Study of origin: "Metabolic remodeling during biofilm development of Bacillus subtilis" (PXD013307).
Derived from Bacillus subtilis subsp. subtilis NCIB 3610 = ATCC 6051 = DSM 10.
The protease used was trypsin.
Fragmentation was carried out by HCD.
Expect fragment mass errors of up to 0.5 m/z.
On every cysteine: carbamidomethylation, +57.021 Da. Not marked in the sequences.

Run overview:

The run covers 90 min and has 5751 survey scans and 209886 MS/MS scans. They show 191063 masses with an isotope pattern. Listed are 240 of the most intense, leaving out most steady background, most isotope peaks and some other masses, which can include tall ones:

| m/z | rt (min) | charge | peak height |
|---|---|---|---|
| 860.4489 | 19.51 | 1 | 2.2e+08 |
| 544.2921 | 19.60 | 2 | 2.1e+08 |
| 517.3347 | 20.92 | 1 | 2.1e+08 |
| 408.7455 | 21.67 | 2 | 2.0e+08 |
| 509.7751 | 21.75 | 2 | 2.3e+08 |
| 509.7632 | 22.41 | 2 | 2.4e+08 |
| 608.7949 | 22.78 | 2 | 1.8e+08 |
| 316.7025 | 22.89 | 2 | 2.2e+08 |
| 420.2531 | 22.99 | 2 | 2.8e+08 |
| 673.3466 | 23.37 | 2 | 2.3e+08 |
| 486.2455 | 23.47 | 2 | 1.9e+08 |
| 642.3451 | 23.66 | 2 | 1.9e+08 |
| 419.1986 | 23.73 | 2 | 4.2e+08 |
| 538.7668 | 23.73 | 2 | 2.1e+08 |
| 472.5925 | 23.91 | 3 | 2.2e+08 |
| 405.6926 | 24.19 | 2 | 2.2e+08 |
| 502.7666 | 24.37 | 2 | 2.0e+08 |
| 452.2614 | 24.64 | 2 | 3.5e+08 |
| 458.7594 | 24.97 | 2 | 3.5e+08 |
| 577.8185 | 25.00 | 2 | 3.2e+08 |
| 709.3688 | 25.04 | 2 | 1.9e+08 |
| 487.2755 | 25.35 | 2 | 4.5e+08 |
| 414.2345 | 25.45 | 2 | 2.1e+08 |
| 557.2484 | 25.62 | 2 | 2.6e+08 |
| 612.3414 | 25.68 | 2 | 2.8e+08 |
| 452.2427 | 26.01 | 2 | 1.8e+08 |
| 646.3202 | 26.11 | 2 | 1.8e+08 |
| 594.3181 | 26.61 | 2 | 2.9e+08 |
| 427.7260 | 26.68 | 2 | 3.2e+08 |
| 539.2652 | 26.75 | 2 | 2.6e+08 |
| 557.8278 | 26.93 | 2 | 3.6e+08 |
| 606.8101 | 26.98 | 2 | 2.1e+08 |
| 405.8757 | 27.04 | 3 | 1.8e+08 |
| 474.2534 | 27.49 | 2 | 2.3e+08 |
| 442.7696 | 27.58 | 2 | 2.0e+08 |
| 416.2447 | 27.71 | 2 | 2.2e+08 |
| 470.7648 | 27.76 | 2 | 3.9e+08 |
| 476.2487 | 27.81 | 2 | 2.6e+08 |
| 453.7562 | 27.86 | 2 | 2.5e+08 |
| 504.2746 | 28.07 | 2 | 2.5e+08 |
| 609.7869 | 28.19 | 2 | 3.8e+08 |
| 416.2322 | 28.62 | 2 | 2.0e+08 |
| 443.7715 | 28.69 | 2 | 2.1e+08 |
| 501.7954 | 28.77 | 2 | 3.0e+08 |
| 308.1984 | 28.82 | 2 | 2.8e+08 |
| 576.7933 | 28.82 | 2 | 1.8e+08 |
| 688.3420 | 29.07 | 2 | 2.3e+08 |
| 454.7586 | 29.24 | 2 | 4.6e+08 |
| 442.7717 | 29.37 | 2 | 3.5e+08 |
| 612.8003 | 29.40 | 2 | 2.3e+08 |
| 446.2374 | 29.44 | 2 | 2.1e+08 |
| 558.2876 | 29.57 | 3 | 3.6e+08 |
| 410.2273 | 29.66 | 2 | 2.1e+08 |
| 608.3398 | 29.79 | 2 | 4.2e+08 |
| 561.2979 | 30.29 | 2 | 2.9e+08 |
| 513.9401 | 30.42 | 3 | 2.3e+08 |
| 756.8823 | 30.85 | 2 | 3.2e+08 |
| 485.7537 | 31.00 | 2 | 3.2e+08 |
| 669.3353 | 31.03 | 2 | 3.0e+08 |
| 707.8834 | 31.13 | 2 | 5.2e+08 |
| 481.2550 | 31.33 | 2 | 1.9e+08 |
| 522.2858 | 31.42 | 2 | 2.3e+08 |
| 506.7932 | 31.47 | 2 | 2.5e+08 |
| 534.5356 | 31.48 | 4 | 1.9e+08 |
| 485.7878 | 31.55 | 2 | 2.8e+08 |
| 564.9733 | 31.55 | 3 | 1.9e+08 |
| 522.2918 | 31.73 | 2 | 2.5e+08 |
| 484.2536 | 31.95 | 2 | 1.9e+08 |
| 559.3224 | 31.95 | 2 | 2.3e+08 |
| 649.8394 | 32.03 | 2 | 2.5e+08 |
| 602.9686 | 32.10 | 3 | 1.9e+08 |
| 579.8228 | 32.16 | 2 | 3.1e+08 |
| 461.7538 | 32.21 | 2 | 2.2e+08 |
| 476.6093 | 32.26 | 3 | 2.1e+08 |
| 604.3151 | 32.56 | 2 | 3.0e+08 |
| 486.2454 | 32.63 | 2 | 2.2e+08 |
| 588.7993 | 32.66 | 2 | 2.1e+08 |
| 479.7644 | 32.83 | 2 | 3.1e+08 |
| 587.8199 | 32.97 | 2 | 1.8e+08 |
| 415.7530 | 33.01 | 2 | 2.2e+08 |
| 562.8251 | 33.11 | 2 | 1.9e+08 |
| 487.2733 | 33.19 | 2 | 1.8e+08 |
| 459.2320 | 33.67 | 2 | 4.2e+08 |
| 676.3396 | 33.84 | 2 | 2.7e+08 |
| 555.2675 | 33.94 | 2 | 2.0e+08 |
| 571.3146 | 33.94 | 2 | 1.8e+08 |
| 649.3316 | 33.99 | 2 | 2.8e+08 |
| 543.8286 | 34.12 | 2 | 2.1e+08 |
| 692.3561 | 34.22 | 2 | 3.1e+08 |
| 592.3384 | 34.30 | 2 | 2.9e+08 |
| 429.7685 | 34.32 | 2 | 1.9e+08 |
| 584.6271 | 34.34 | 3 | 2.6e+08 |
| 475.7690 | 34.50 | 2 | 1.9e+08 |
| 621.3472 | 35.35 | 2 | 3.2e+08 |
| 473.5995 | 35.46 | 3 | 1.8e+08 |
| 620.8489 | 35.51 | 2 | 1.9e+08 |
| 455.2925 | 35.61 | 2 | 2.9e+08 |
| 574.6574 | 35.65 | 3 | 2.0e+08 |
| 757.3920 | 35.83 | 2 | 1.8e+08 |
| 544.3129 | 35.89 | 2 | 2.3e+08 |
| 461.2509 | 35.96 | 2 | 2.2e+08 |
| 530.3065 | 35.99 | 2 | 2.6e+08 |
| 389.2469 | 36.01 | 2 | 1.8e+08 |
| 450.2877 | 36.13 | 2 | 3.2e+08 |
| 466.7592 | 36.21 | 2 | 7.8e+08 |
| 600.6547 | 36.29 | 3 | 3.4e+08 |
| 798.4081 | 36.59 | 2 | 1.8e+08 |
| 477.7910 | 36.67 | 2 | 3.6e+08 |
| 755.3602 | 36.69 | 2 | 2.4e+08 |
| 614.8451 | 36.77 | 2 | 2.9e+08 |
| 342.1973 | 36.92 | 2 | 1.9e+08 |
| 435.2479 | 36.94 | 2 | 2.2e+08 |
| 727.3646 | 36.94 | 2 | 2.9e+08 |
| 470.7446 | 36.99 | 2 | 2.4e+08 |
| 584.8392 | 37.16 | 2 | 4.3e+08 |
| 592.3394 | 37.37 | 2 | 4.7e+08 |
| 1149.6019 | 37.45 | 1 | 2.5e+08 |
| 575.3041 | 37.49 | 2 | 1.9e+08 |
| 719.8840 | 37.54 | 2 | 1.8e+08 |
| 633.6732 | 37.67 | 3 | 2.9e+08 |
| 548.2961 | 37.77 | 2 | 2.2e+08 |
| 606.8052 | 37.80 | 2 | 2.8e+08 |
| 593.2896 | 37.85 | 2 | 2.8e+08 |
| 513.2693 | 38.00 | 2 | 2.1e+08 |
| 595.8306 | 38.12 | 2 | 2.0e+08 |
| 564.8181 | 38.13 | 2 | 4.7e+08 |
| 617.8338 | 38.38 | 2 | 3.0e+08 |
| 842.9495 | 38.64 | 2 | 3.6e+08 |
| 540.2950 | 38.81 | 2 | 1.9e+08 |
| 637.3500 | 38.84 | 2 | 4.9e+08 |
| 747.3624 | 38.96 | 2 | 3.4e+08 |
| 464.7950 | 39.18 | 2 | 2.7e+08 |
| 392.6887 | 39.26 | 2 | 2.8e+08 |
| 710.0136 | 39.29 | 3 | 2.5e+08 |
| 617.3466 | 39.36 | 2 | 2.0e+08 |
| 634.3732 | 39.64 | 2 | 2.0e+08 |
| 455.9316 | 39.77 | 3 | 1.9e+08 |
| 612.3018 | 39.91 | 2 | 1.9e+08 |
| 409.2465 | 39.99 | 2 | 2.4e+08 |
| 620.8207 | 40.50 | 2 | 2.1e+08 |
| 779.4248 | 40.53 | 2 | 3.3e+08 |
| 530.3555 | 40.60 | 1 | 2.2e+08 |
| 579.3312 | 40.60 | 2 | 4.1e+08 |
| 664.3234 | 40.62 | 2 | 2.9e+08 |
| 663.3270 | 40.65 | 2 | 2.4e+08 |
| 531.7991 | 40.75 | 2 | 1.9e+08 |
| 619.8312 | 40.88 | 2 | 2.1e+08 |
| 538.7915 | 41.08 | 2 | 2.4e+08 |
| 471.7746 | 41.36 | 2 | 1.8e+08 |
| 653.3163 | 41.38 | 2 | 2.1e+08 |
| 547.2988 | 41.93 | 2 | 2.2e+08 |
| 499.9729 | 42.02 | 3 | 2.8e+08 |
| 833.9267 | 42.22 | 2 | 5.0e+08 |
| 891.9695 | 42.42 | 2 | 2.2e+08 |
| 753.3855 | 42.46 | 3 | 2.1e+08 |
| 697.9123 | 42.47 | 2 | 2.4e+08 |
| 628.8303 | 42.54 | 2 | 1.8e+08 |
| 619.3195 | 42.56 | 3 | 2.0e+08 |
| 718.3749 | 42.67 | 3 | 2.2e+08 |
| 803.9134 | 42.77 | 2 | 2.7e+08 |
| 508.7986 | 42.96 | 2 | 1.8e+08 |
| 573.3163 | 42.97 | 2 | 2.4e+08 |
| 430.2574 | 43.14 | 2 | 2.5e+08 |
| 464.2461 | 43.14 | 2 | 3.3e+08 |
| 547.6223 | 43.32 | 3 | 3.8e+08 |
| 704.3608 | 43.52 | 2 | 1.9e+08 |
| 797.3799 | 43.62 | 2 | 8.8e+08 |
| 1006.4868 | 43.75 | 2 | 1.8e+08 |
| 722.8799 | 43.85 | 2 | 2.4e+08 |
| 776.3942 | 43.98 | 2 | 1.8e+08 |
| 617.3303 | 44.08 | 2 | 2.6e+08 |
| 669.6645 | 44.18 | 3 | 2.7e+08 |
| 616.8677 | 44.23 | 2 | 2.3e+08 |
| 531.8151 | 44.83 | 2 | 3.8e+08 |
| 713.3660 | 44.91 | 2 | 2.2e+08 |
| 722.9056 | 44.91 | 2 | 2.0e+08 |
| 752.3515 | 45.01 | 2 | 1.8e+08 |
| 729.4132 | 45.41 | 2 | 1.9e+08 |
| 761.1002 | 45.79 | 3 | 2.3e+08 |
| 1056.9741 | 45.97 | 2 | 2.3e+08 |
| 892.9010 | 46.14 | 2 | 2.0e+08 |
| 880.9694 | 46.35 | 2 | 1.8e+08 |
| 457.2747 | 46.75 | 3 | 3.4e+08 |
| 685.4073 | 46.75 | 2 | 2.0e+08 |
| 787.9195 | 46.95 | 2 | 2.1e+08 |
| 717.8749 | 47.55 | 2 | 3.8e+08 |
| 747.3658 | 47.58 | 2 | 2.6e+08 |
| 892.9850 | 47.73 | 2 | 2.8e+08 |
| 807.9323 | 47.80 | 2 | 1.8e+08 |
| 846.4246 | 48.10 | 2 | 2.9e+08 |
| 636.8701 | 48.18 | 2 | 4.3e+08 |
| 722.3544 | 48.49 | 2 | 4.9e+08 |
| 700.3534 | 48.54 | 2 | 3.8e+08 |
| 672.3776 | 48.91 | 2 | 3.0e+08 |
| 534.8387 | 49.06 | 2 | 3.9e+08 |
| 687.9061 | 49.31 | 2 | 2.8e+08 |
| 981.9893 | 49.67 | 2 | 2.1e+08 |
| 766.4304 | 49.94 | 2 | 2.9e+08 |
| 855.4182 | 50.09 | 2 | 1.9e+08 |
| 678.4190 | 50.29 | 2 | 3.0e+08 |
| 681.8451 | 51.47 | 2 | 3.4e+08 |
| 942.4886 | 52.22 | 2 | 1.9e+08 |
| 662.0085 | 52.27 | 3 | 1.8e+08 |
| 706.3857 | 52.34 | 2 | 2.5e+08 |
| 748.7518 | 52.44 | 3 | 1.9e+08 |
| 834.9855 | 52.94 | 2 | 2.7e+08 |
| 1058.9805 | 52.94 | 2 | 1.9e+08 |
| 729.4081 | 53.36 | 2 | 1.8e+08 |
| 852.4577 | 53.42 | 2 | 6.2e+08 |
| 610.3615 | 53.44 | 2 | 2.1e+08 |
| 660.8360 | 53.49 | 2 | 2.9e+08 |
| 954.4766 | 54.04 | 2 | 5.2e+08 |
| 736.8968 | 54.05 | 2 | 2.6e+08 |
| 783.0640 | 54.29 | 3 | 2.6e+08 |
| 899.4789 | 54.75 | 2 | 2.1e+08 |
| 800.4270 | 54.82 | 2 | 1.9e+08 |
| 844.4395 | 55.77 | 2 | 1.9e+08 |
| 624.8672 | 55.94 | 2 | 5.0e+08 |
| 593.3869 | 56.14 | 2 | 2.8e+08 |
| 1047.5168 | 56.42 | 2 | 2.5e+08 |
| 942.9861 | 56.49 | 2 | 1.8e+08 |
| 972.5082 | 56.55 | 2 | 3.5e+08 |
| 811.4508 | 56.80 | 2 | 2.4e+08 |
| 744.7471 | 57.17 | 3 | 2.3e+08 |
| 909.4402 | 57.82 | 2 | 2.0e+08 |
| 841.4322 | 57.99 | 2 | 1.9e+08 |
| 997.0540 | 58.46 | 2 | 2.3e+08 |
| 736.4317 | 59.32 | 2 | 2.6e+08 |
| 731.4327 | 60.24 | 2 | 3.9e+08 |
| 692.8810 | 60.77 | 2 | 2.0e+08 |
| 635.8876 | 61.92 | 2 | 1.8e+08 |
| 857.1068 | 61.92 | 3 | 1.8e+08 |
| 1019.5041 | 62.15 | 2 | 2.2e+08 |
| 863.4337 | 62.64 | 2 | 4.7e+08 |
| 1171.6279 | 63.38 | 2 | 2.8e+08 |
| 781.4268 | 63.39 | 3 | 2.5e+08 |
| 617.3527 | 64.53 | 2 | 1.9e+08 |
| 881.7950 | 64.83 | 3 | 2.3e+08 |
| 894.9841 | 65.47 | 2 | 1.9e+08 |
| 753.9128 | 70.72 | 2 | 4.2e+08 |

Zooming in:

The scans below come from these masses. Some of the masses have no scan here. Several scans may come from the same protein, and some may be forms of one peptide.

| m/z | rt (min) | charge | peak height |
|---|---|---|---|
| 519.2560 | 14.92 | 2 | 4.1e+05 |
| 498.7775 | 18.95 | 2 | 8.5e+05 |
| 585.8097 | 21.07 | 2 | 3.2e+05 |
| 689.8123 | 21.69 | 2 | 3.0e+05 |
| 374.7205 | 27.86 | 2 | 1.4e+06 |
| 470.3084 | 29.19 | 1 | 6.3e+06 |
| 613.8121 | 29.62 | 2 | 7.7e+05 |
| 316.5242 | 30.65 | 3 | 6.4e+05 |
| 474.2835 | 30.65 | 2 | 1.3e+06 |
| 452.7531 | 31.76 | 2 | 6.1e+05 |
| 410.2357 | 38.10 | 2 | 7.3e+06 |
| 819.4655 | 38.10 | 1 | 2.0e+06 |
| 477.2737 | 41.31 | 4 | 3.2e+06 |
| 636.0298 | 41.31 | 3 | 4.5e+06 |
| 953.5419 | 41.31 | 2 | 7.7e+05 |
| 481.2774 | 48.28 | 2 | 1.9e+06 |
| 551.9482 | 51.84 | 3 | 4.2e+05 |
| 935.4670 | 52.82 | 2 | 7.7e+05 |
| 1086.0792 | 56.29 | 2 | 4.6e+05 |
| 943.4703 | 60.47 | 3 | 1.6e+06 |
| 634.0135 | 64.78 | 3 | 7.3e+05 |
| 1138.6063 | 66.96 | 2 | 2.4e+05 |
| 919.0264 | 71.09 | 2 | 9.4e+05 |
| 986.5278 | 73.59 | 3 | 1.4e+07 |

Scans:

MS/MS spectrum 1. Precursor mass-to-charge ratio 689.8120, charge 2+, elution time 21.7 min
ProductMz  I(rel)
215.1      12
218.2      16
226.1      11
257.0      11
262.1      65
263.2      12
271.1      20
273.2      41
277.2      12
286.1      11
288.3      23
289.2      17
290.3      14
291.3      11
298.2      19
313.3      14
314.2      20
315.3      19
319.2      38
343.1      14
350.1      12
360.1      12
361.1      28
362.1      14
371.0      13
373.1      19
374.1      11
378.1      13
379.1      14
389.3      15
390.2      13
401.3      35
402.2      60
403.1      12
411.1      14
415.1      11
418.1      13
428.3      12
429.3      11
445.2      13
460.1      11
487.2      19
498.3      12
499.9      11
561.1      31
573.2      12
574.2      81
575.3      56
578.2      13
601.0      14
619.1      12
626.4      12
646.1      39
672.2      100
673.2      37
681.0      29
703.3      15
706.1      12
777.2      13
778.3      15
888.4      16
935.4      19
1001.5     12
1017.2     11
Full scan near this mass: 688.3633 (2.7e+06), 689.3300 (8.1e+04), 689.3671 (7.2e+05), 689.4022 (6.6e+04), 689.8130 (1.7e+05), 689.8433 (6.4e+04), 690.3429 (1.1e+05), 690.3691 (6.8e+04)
Fragment assignments:
y2 +DK 262.1
y3 +V 361.1
y4 +V 460.1
y6 +AD 646.1
y7 +G 703.3
y9 +NA 888.4
b2 +VD 215.1
b3 +M(ox) 362.1
y3-H2O or y7-H2O++ 343.1
precursor-H2O++ 681.0
Likeliest peptide: VDM(ox)ENAGADVVDK
Confidence: 99%
Alternative assignments: none found
Source protein: General stress protein 18 (yfkM, P80876)

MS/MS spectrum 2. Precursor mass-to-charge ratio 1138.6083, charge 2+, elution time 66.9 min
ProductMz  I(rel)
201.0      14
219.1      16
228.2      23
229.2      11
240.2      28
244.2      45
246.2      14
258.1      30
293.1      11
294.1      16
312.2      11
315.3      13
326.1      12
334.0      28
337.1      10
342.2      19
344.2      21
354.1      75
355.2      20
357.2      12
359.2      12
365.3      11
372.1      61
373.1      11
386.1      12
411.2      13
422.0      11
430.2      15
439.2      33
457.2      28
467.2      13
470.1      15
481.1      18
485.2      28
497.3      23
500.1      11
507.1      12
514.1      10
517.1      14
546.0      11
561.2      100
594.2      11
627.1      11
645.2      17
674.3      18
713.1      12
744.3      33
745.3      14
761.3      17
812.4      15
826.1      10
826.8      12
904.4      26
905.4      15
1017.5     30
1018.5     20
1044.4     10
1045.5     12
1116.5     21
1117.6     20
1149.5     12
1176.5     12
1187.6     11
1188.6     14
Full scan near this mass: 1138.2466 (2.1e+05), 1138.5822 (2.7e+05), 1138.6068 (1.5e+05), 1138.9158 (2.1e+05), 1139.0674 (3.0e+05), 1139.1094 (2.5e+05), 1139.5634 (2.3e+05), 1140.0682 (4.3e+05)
Fragment assignments:
y2 +PK 244.2
y3 +I 357.2
b2 +EQ 258.1
b3 +N 372.1
b4 +I 485.2
b6 +PM 713.1
b2-H2O 240.2
b3-H2O 354.1
b4-H2O 467.2
a3 344.2
a4 457.2
b3 isotope 373.1
Likeliest peptide: EQNIPMLDQAGVFYTVLIPK
Confidence: 90%
Alternative assignments: none found
Source protein: ABC transporter ATP-binding protein YtrB (ytrB, O34641)

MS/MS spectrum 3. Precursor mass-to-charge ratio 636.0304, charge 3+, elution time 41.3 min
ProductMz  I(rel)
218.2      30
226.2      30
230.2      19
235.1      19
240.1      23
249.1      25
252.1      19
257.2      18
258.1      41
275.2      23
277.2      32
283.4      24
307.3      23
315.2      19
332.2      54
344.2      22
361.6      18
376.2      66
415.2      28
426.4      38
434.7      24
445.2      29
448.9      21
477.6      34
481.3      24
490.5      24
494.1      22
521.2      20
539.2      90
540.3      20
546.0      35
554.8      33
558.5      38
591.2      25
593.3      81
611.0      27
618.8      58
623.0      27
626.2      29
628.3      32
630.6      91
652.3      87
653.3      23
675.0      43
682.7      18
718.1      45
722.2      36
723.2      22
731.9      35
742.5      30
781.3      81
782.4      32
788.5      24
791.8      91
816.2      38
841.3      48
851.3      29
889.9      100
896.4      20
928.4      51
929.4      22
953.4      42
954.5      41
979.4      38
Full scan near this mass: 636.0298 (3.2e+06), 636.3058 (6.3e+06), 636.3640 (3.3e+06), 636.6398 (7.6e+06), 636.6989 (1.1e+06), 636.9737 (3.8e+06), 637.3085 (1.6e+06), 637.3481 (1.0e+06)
Fragment assignments:
y2 +AK 218.2
y3 +N 332.2
y4 +I 445.2
y5 +L 558.5
y8 +PQL 896.4
y8++ 448.9
y10++ +HG 546.0
y11++ +C 626.2
y12++ +I 682.7
y13++ +A 718.1
y14++ +F 791.8
y15++ +V 841.3
y16++ +P 889.9
b2 +KP 226.2
b7 816.2
b11++ 618.8
b12++ +L 675.0
y3-NH3 315.2
y9++ or b8++ 477.6
y9 or b8 953.4
Likeliest peptide: KPVFAICHGPQLLINAK
Confidence: 99%
Alternative assignments: none found
Source protein: General stress protein 18 (yfkM, P80876)

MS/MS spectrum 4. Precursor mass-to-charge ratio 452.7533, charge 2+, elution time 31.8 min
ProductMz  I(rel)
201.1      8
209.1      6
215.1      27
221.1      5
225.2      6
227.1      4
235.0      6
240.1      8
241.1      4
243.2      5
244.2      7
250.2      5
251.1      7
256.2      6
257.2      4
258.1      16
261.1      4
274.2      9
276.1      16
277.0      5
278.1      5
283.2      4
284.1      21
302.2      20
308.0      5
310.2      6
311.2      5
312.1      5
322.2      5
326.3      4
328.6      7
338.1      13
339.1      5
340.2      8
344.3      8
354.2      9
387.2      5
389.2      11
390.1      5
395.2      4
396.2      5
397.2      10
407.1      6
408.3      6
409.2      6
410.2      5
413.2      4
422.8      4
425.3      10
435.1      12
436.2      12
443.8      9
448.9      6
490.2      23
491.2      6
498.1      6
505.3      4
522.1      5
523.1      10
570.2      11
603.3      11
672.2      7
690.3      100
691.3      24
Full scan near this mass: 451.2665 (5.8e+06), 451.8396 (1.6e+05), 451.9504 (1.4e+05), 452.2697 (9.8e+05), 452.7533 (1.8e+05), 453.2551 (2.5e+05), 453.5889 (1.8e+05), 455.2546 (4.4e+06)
Fragment assignments:
y2 +EK 276.1
y3 +I 389.2
y4 +T 490.2
y5 +L 603.3
y6 +S 690.3
b2 +DV 215.1
y2-H2O 258.1
b3-H2O 284.1
b4-H2O 397.2
a3 274.2
b3 or y5++ 302.2
precursor-H2O++ 443.8
y4 isotope 491.2
y6 isotope 691.3
Likeliest peptide: DVSLTIEK
Confidence: 99%
Alternative assignments: none found
Source protein: ABC transporter ATP-binding protein YtrB (ytrB, O34641) (or a close relative)

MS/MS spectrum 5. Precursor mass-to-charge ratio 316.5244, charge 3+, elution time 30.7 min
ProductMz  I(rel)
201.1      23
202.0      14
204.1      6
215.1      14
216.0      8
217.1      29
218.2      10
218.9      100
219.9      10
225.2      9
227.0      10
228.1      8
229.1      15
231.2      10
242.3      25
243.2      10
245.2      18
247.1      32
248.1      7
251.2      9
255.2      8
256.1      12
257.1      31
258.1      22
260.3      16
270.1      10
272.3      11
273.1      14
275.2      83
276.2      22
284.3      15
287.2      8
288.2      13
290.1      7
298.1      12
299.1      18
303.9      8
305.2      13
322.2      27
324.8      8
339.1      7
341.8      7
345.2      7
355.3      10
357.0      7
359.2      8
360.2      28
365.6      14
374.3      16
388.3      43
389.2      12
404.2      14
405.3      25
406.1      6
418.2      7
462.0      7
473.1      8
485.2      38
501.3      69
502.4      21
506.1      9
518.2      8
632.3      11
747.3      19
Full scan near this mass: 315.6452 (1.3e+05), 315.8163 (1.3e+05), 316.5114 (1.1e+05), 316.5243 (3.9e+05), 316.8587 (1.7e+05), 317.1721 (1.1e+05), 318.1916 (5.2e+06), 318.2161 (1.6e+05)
Fragment assignments:
y2 +KK 275.2
y3 +I 388.3
y4 +L 501.3
y4++ 251.2
y6 +DM 747.3
y6++ 374.3
b2 +SI 201.1
y2-H2O 257.1
b3-H2O 298.1
y3 isotope 389.2
y4 isotope 502.4
Likeliest peptide: SIDMLIKK
Confidence: 80%
Alternative assignments: none found
Source protein: Immunity protein YokJ (yokJ, O31997), if the peptide is right

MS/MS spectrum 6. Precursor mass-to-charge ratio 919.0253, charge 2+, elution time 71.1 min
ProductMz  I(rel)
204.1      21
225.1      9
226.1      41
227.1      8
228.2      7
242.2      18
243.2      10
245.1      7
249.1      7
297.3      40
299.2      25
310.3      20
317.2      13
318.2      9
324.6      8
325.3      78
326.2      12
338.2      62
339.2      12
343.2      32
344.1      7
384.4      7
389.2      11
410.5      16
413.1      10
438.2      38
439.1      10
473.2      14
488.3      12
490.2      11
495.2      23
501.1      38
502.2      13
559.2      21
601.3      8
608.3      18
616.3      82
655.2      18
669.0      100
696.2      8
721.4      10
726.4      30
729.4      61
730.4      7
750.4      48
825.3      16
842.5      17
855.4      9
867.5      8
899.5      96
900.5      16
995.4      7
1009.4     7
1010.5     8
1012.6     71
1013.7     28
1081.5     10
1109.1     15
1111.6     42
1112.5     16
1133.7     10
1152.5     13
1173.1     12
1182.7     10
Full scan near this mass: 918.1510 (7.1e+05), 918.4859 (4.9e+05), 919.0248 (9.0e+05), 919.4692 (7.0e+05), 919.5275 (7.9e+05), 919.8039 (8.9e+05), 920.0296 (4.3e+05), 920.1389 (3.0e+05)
Fragment assignments:
y2 +GK 204.1
y8 899.5
y9 +L 1012.6
b2 +FT 249.1
b5 +YHF 696.2
b6 +E 825.3
y4-H2O 413.1
y9-NH3 995.4
y8 isotope 900.5
y9 isotope 1013.7
Likeliest peptide: FTYHFELKLINKVGK
Confidence: 90%
Alternative assignments: none found
Source protein: ATP-binding cassette domain-containing protein (P5633_21130, A0AAX3RJV1)

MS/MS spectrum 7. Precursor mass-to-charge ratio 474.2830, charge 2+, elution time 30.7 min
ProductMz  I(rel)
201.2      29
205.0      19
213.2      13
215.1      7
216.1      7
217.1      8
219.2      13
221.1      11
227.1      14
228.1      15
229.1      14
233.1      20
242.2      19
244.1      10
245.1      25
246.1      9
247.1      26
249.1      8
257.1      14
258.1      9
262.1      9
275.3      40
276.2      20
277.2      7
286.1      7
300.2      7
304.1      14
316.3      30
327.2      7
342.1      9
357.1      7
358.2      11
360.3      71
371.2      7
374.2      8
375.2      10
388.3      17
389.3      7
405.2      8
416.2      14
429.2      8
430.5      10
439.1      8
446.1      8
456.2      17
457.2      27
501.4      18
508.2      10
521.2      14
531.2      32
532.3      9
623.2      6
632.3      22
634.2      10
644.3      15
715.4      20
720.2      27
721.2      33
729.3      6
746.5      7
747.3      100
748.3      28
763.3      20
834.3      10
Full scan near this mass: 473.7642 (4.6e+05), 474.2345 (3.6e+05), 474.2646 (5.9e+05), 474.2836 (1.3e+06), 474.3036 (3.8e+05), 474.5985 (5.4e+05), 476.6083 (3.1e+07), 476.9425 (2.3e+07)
Fragment assignments:
y2 +KK 275.3
y3 +I 388.3
y4 +L 501.4
y6 +DM 747.3
y6++ 374.2
b2 +SI 201.2
b3 +D 316.3
y3-NH3 371.2
b4-H2O 429.2
y6 isotope 748.3
Likeliest peptide: SIDMLIKK
Confidence: 95%
Alternative assignments: none found
Source protein: Immunity protein YokJ (yokJ, O31997)

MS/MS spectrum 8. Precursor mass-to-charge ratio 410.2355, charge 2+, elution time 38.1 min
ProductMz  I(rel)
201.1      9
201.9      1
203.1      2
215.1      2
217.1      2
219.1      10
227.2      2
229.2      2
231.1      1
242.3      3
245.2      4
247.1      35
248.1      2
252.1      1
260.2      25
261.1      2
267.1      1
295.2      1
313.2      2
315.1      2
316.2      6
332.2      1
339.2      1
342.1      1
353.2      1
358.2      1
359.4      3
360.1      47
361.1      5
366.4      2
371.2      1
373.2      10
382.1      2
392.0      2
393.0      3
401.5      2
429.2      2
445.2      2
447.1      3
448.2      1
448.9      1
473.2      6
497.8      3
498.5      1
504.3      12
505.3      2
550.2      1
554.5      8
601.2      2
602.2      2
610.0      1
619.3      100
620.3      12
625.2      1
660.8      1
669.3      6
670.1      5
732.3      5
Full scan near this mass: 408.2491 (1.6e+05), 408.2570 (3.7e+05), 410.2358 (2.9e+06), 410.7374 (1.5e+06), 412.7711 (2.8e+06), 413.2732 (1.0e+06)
Against scan 7, the neutral mass is about 128.10 Da lighter. The peaks in common include scan 7's b2 and b3. Shifted by that mass: that scan's y3 to 260.2 (y2 here), y4 to 373.2 (y3 here), y6 to 619.3 (y5 here).
Fragment assignments:
y2 +IK 260.2
y3 +L 373.2
y4 +M 504.3
y5 +D 619.3
b2 +SI 201.1
b3 +D 316.2
b4 +M 447.1
b4 isotope 448.2
y4 isotope 505.3
y5 isotope 620.3
Likeliest peptide: SIDMLIK
Confidence: 99%
Alternative assignments: none found
Source protein: Immunity protein YokJ (yokJ, O31997)

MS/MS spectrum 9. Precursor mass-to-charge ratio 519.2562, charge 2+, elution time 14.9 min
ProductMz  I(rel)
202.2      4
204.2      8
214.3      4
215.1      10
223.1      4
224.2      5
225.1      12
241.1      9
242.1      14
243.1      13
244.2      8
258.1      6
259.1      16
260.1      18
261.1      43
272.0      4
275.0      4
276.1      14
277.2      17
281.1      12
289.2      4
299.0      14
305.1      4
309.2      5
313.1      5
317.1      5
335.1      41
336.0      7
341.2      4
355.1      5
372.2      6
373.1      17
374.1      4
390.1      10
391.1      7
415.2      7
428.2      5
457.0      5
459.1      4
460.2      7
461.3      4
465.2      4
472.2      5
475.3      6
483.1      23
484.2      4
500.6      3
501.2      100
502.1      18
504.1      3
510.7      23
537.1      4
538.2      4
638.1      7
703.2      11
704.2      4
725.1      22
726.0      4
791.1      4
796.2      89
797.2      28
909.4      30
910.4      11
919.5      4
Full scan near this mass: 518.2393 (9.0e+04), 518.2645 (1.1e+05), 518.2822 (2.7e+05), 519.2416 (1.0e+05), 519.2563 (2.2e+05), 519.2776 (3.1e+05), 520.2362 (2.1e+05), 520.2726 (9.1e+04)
Fragment assignments:
y2 +CR 335.1
y4 +SD 537.1
y5 +T 638.1
y6 +S 725.1
y7 +A 796.2
y8 +I 909.4
b2 +KI 242.1
b3 +A 313.1
b5 +ST 501.2
b7 +SD 703.2
y2-H2O 317.1
y4-H2O++ 260.1
b2-NH3 225.1
b5-H2O 483.1
a4 372.2
b5 isotope 502.1
b7 isotope 704.2
y6 isotope 726.0
y7 isotope 797.2
y8 isotope 910.4
Likeliest peptide: KIASTSDCR
Confidence: 99%
Alternative assignments: none found
Source protein: Immunity protein YokJ (yokJ, O31997)

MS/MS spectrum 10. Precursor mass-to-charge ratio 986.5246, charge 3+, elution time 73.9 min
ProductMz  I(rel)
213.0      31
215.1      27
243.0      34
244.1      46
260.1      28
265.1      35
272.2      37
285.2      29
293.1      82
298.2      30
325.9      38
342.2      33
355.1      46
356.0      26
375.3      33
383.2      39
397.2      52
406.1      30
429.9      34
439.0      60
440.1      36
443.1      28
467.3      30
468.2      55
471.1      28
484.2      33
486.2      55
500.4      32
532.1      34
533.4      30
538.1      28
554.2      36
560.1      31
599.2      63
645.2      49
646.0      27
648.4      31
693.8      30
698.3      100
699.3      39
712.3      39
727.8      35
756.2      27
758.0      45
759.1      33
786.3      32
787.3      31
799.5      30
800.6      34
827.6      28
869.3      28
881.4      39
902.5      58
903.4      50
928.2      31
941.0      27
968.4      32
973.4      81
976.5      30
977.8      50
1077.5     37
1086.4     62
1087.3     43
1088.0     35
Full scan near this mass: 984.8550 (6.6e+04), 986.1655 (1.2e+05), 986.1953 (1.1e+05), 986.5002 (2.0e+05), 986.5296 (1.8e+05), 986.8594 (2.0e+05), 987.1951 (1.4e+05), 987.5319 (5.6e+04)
Fragment assignments: none made
Likeliest peptide: unassigned

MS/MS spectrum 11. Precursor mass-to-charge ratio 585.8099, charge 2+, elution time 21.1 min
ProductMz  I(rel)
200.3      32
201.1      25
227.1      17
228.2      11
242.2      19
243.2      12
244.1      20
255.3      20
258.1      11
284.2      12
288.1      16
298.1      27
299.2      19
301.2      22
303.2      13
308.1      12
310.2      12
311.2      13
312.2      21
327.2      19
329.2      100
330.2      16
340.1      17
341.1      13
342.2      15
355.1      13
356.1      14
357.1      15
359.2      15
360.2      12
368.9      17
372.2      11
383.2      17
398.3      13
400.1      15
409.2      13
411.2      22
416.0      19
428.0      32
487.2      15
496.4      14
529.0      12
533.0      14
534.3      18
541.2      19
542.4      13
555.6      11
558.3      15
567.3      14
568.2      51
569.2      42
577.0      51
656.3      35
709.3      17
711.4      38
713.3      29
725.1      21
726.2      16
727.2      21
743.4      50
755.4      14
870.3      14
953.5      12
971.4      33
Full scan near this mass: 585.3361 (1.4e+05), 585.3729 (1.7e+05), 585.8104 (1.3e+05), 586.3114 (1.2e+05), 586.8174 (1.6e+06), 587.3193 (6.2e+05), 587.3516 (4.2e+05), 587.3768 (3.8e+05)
Fragment assignments: none made
Likeliest peptide: unknown

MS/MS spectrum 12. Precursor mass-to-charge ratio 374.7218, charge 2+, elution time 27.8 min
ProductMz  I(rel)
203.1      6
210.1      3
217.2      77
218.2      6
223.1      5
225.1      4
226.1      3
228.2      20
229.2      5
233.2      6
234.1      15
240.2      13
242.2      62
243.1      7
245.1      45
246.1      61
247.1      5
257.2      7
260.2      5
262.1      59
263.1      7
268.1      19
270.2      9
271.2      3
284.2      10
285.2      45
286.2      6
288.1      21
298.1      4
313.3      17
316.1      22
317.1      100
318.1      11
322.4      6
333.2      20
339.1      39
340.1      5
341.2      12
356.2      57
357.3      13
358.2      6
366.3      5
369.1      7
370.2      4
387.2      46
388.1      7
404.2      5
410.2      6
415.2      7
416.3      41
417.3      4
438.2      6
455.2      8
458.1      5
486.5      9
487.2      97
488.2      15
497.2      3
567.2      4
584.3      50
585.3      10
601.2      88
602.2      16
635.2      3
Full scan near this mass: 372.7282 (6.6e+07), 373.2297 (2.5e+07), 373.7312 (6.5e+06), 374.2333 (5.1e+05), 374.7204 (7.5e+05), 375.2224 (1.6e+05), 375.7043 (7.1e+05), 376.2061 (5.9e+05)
Fragment assignments: none made
Likeliest peptide: no reliable match

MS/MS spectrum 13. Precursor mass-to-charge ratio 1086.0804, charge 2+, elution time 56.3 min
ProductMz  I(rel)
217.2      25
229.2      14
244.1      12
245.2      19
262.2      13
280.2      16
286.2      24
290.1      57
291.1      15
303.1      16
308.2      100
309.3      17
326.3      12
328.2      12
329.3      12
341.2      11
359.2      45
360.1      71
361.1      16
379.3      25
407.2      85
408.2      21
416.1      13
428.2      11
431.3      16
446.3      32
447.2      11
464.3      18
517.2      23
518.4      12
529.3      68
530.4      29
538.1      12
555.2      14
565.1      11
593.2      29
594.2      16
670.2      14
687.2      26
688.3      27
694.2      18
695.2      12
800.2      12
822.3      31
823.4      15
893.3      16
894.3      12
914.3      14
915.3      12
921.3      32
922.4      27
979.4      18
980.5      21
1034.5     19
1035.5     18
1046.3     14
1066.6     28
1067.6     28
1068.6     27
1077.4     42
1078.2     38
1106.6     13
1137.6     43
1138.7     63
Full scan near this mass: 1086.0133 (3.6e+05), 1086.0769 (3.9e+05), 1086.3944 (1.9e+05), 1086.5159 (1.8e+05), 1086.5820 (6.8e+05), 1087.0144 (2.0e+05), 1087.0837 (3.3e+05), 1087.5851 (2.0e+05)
Fragment assignments:
y2 +QR 303.1
y3 +I 416.1
y4 +L 529.3
y8 979.4
y9 +S 1066.6
y10 +A 1137.6
b3 +HGI 308.2
b4 +V 407.2
b5 +G 464.3
b6 +E 593.2
b7 +T 694.2
b8 +Q 822.3
b9 +V 921.3
b10 +I 1034.5
y2-NH3 286.2
b3-H2O 290.1
b5-H2O 446.3
a3 280.2
a4 379.3
a9 893.3
precursor-H2O++ 1077.4
b4 isotope 408.2
b5-H2O isotope 447.2
y4 isotope 530.4
b8 isotope 823.4
Likeliest peptide: HGIVGETQVIASSFTDLIQR
Confidence: 99%
Alternative assignments: none found
Source protein: Immunity protein YokJ (yokJ, O31997)

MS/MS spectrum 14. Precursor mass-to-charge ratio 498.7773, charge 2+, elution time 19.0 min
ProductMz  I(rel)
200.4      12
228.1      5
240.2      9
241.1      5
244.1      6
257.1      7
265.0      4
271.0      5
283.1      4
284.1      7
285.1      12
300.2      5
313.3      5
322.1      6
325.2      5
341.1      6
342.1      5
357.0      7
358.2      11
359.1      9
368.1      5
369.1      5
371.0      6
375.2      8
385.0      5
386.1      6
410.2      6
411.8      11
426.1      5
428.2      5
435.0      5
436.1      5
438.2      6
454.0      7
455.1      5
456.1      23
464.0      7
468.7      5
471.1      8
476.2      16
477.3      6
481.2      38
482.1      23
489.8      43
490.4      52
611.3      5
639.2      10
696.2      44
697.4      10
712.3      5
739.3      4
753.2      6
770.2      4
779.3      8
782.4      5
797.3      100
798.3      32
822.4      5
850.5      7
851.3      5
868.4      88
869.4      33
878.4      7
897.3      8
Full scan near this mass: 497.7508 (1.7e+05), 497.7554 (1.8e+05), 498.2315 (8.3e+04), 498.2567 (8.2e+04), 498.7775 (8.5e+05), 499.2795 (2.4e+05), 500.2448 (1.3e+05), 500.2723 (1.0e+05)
Fragment assignments:
y3 +SIR 375.2
y4 +T 476.2
y5 +Y 639.2
y6 +G 696.2
y7 +T 797.3
y8 +A 868.4
b4 358.2
b8 822.4
b8++ 411.8
y7-H2O 779.3
b3-H2O 283.1
b3-NH3 284.1
b4-NH3 341.1
precursor-H2O++ 489.8
y4 isotope 477.3
y6 isotope 697.4
y7 isotope 798.3
y8 isotope 869.4
Likeliest peptide: KATGYTSIR
Confidence: 99%
Alternative assignments: none found
Source protein: General stress protein 18 (yfkM, P80876)

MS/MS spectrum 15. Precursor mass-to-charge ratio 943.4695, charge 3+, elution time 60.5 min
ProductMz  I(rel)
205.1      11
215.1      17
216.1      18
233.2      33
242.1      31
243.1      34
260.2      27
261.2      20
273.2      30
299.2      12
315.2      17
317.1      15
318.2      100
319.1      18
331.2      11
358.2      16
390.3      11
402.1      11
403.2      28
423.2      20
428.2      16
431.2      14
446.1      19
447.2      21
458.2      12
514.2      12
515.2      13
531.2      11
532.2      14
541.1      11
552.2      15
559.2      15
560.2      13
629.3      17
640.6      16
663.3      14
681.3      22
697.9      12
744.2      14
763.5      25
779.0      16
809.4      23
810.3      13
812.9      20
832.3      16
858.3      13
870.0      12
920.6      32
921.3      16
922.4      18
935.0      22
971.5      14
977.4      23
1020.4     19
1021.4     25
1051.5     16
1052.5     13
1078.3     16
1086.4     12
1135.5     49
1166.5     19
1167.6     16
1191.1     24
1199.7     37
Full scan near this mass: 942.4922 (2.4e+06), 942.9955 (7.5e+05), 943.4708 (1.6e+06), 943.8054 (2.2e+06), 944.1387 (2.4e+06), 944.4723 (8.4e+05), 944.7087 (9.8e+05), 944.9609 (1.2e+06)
Fragment assignments:
y2 +IK 260.2
y3 +Y 423.2
y4 +E 552.2
y5 +E 681.3
y6 +K 809.4
y7 +L 922.4
y8 +E 1051.5
y9 +D 1166.5
y11++ +DL 697.9
y12++ +M 763.5
y13++ +V 812.9
y14++ +N 870.0
y15++ +T 920.6
y17++ +SL 1020.4
y19++ +DN 1135.5
y20++ +E 1199.7
b3 +IGF 318.2
b4 +L 431.2
y2-H2O 242.1
y2-NH3 243.1
y5-H2O 663.3
b8-H2O 858.3
a4 403.2
y6 isotope 810.3
y8 isotope 1052.5
y9 isotope 1167.6
Likeliest peptide: IGFLEDNSLTNVMDLDELKEEYIK
Confidence: 99%
Alternative assignments: none found
Source protein: ABC transporter ATP-binding protein YtrB (ytrB, O34641)

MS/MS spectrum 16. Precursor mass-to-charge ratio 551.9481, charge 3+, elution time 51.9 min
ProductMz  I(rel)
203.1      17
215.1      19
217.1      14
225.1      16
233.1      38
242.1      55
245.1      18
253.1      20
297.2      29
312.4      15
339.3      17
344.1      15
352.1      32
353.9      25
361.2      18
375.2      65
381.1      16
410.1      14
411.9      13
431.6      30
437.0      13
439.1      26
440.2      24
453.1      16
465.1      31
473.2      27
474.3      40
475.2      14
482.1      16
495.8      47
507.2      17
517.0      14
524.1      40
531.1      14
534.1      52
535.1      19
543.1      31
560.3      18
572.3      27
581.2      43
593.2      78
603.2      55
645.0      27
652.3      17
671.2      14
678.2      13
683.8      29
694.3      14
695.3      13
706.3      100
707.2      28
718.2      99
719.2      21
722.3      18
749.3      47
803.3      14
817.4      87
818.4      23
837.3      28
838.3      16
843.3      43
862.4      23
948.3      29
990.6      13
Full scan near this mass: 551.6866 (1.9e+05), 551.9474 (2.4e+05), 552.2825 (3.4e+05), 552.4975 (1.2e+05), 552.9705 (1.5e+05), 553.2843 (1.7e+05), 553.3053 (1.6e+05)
Fragment assignments:
y3 +AER 375.2
y4 +V 474.3
y5 +E 603.2
y6 +D 718.2
y7 +V 817.4
y8 +M 948.3
y9++ +L 531.1
b2 +HD 253.1
b3 +V 352.1
b4 +L 465.1
b4++ 233.1
b5 +Q 593.2
b5++ 297.2
b6 +L 706.3
b6++ 353.9
b7 +M 837.3
b7-H2O++ 410.1
a2 225.1
y4 isotope 475.2
b6 isotope 707.2
y6 isotope 719.2
y7 isotope 818.4
b7 isotope 838.3
Likeliest peptide: HDVLQLMVDEVAER
Confidence: 99%
Alternative assignments: none found
Source protein: ABC transporter ATP-binding protein YtrB (ytrB, O34641)

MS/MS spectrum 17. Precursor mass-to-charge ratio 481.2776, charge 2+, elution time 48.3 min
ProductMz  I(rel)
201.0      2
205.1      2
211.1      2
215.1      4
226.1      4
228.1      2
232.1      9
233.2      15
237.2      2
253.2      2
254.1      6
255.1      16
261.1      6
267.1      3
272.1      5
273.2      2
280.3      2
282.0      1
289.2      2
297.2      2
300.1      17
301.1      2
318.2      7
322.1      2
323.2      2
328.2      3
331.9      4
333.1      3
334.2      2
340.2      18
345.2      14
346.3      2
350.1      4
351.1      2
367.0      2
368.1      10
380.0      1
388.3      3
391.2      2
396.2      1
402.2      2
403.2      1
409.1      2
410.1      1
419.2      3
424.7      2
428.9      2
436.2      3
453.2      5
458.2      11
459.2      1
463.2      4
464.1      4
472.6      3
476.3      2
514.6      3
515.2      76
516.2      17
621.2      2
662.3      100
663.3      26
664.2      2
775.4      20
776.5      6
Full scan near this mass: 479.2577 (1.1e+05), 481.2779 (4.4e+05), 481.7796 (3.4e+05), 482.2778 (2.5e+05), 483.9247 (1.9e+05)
Fragment assignments:
y2 +GR 232.1
y3 +L 345.2
y4 +L 458.2
y5 +G 515.2
y6 +F 662.3
y7 +I 775.4
y7++ 388.3
b3 +GEI 300.1
y2-NH3 215.1
y3-NH3 328.2
a3 272.1
a4 419.2
y4 isotope 459.2
y5 isotope 516.2
y6 isotope 663.3
y7 isotope 776.5
Likeliest peptide: GEIFGLLGR
Confidence: 99%
Alternative assignments: none found
Source protein: ABC transporter ATP-binding protein YtrB (ytrB, O34641)

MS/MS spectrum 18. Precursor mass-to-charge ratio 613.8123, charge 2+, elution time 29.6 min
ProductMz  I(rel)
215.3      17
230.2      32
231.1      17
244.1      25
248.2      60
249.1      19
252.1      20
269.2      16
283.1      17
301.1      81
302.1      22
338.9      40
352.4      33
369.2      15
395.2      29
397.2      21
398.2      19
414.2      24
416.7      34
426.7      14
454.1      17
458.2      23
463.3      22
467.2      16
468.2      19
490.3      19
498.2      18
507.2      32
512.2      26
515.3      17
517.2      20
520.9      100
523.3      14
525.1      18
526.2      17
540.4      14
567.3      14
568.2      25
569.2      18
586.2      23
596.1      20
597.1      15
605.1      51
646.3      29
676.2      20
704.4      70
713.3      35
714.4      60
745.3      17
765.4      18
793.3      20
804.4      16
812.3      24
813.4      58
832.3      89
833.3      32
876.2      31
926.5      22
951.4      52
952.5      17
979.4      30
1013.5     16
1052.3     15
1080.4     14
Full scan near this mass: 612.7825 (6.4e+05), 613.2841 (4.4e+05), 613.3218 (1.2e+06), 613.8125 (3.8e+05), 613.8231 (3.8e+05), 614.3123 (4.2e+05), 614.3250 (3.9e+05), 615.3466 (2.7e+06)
Fragment assignments:
y2 +TK 248.2
y3 +F 395.2
y4 +Q 523.3
y7++ +RFV 463.3
y8++ +D 520.9
b4 458.2
b6 +FV 704.4
b7 +Q 832.3
b7++ 416.7
b8 +F 979.4
b9 +T 1080.4
precursor-H2O++ 605.1
b7 isotope 833.3
Likeliest peptide: ADDRFVQFTK
Confidence: 99%
Alternative assignments: none found
Source protein: General stress protein 18 (yfkM, P80876)

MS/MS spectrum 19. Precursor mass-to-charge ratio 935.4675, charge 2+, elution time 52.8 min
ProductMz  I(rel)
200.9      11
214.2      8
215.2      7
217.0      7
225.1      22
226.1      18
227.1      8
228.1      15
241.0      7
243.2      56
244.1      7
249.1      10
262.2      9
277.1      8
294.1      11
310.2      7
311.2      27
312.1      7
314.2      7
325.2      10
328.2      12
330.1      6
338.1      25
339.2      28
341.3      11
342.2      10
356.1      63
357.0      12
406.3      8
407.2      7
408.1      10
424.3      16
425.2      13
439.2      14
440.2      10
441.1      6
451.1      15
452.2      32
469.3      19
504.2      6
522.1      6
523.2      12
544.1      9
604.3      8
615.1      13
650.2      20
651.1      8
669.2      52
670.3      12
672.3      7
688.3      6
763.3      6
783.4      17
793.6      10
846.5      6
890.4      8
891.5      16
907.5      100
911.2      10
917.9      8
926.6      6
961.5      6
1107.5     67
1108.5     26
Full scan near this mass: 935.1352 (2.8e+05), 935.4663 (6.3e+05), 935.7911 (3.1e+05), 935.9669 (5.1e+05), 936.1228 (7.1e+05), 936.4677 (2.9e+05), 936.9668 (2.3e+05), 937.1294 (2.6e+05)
Fragment assignments:
y2 +DK 262.2
y3 +Y 425.2
y5 +PF 669.2
y6 +N 783.4
y9 +PVQ 1107.5
b2 +QN 243.2
b3 +I 356.1
b4 +I 469.3
b6 +YM 763.3
y3-NH3 408.1
b2-H2O 225.1
b3-H2O 338.1
b3-NH3 339.2
b4-NH3 452.2
a3 328.2
a5 604.3
precursor-H2O++ 926.6
b3 isotope 357.0
y5 isotope 670.3
y9 isotope 1108.5
Likeliest peptide: QNIIYMPVQNPFYDK
Confidence: 99%
Alternative assignments: none found
Source protein: ABC transporter ATP-binding protein YtrB (ytrB, O34641)

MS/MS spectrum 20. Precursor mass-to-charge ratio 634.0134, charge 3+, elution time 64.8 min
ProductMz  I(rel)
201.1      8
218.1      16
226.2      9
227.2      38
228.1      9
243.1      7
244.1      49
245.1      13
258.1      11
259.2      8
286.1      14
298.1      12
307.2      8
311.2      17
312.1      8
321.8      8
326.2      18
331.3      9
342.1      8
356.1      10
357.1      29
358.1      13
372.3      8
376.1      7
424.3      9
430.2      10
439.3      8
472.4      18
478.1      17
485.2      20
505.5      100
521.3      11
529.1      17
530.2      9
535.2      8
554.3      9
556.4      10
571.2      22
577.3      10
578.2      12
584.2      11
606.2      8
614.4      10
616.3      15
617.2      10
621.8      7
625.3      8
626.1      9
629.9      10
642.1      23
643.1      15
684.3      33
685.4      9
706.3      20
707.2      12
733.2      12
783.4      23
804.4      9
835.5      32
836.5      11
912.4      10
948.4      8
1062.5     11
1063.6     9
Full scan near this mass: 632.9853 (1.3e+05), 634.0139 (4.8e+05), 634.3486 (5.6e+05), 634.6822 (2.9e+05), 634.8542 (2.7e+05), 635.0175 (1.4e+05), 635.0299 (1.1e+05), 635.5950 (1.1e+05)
Fragment assignments:
y2 +AK 218.1
y3 +I 331.3
y4 +F 478.1
y5 +V 577.3
y6 +E 706.3
y7 +E 835.5
y8 +L 948.4
y9 +N 1062.5
y11++ +PV 629.9
b2 +VW 286.1
b4 +NE 529.1
b5 +L 642.1
b5++ 321.8
b5-NH3 625.3
a2 258.1
a3 372.3
y6 isotope 707.2
y7 isotope 836.5
Likeliest peptide: VWNELPVNLEEVFIAK
Confidence: 50%
Alternative assignments: VWNEIPVNLEEVFIAK, probability 50%
Leucine and isoleucine cannot be told apart here.
Source protein: ABC transporter ATP-binding protein YtrB (ytrB, O34641)

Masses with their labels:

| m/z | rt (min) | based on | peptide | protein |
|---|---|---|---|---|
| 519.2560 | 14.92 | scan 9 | KIASTSDCR | yokJ |
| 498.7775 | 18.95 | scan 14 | KATGYTSIR | yfkM |
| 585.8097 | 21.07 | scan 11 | unknown | - |
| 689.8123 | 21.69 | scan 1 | VDM(ox)ENAGADVVDK | yfkM |
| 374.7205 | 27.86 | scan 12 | unknown | - |
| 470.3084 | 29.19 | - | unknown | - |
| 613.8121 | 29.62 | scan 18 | ADDRFVQFTK | yfkM |
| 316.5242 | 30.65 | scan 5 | SIDMLIKK (uncertain) | yokJ, if the peptide is right |
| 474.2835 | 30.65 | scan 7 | SIDMLIKK | yokJ |
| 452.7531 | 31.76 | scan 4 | DVSLTIEK | ytrB (or a close relative) |
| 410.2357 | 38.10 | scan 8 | SIDMLIK | yokJ |
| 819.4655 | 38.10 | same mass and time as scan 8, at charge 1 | SIDMLIK | yokJ |
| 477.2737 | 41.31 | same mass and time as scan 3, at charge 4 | KPVFAICHGPQLLINAK | yfkM |
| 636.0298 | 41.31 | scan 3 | KPVFAICHGPQLLINAK | yfkM |
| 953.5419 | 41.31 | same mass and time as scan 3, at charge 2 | KPVFAICHGPQLLINAK | yfkM |
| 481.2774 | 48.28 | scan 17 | GEIFGLLGR | ytrB |
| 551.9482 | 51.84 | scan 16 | HDVLQLMVDEVAER | ytrB |
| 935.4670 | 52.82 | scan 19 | QNIIYMPVQNPFYDK | ytrB |
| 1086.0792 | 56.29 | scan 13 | HGIVGETQVIASSFTDLIQR | yokJ |
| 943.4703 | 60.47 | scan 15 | IGFLEDNSLTNVMDLDELKEEYIK | ytrB |
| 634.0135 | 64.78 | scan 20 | VWNELPVNLEEVFIAK (I or L uncertain) | ytrB |
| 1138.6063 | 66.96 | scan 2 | EQNIPMLDQAGVFYTVLIPK | ytrB |
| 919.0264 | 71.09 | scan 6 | FTYHFELKLINKVGK | ATP-binding cassette domain-containing protein (A0AAX3RJV1) |
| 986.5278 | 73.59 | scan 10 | unknown | - |

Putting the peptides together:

- Scans 1, 3, 14 and 18: 4 peptides of General stress protein 18 (yfkM, P80876). These scans cover residues 82-91, 98-114 and 120-141 of its 172 residues.
- Scans 2, 4, 15, 16, 17, 19 and 20: 7 peptides of ABC transporter ATP-binding protein YtrB (ytrB, O34641). These scans cover residues 19-35, 73-87, 163-176, 197-220, 235-254 and 270-285 of its 292 residues. 1 of the peptides could also come from a close relative.
- Scans 7, 8, 9 and 13: 4 peptides of Immunity protein YokJ (yokJ, O31997). These scans cover residues 2-17 and 117-136 of its 165 residues. Scan 5 may belong here too.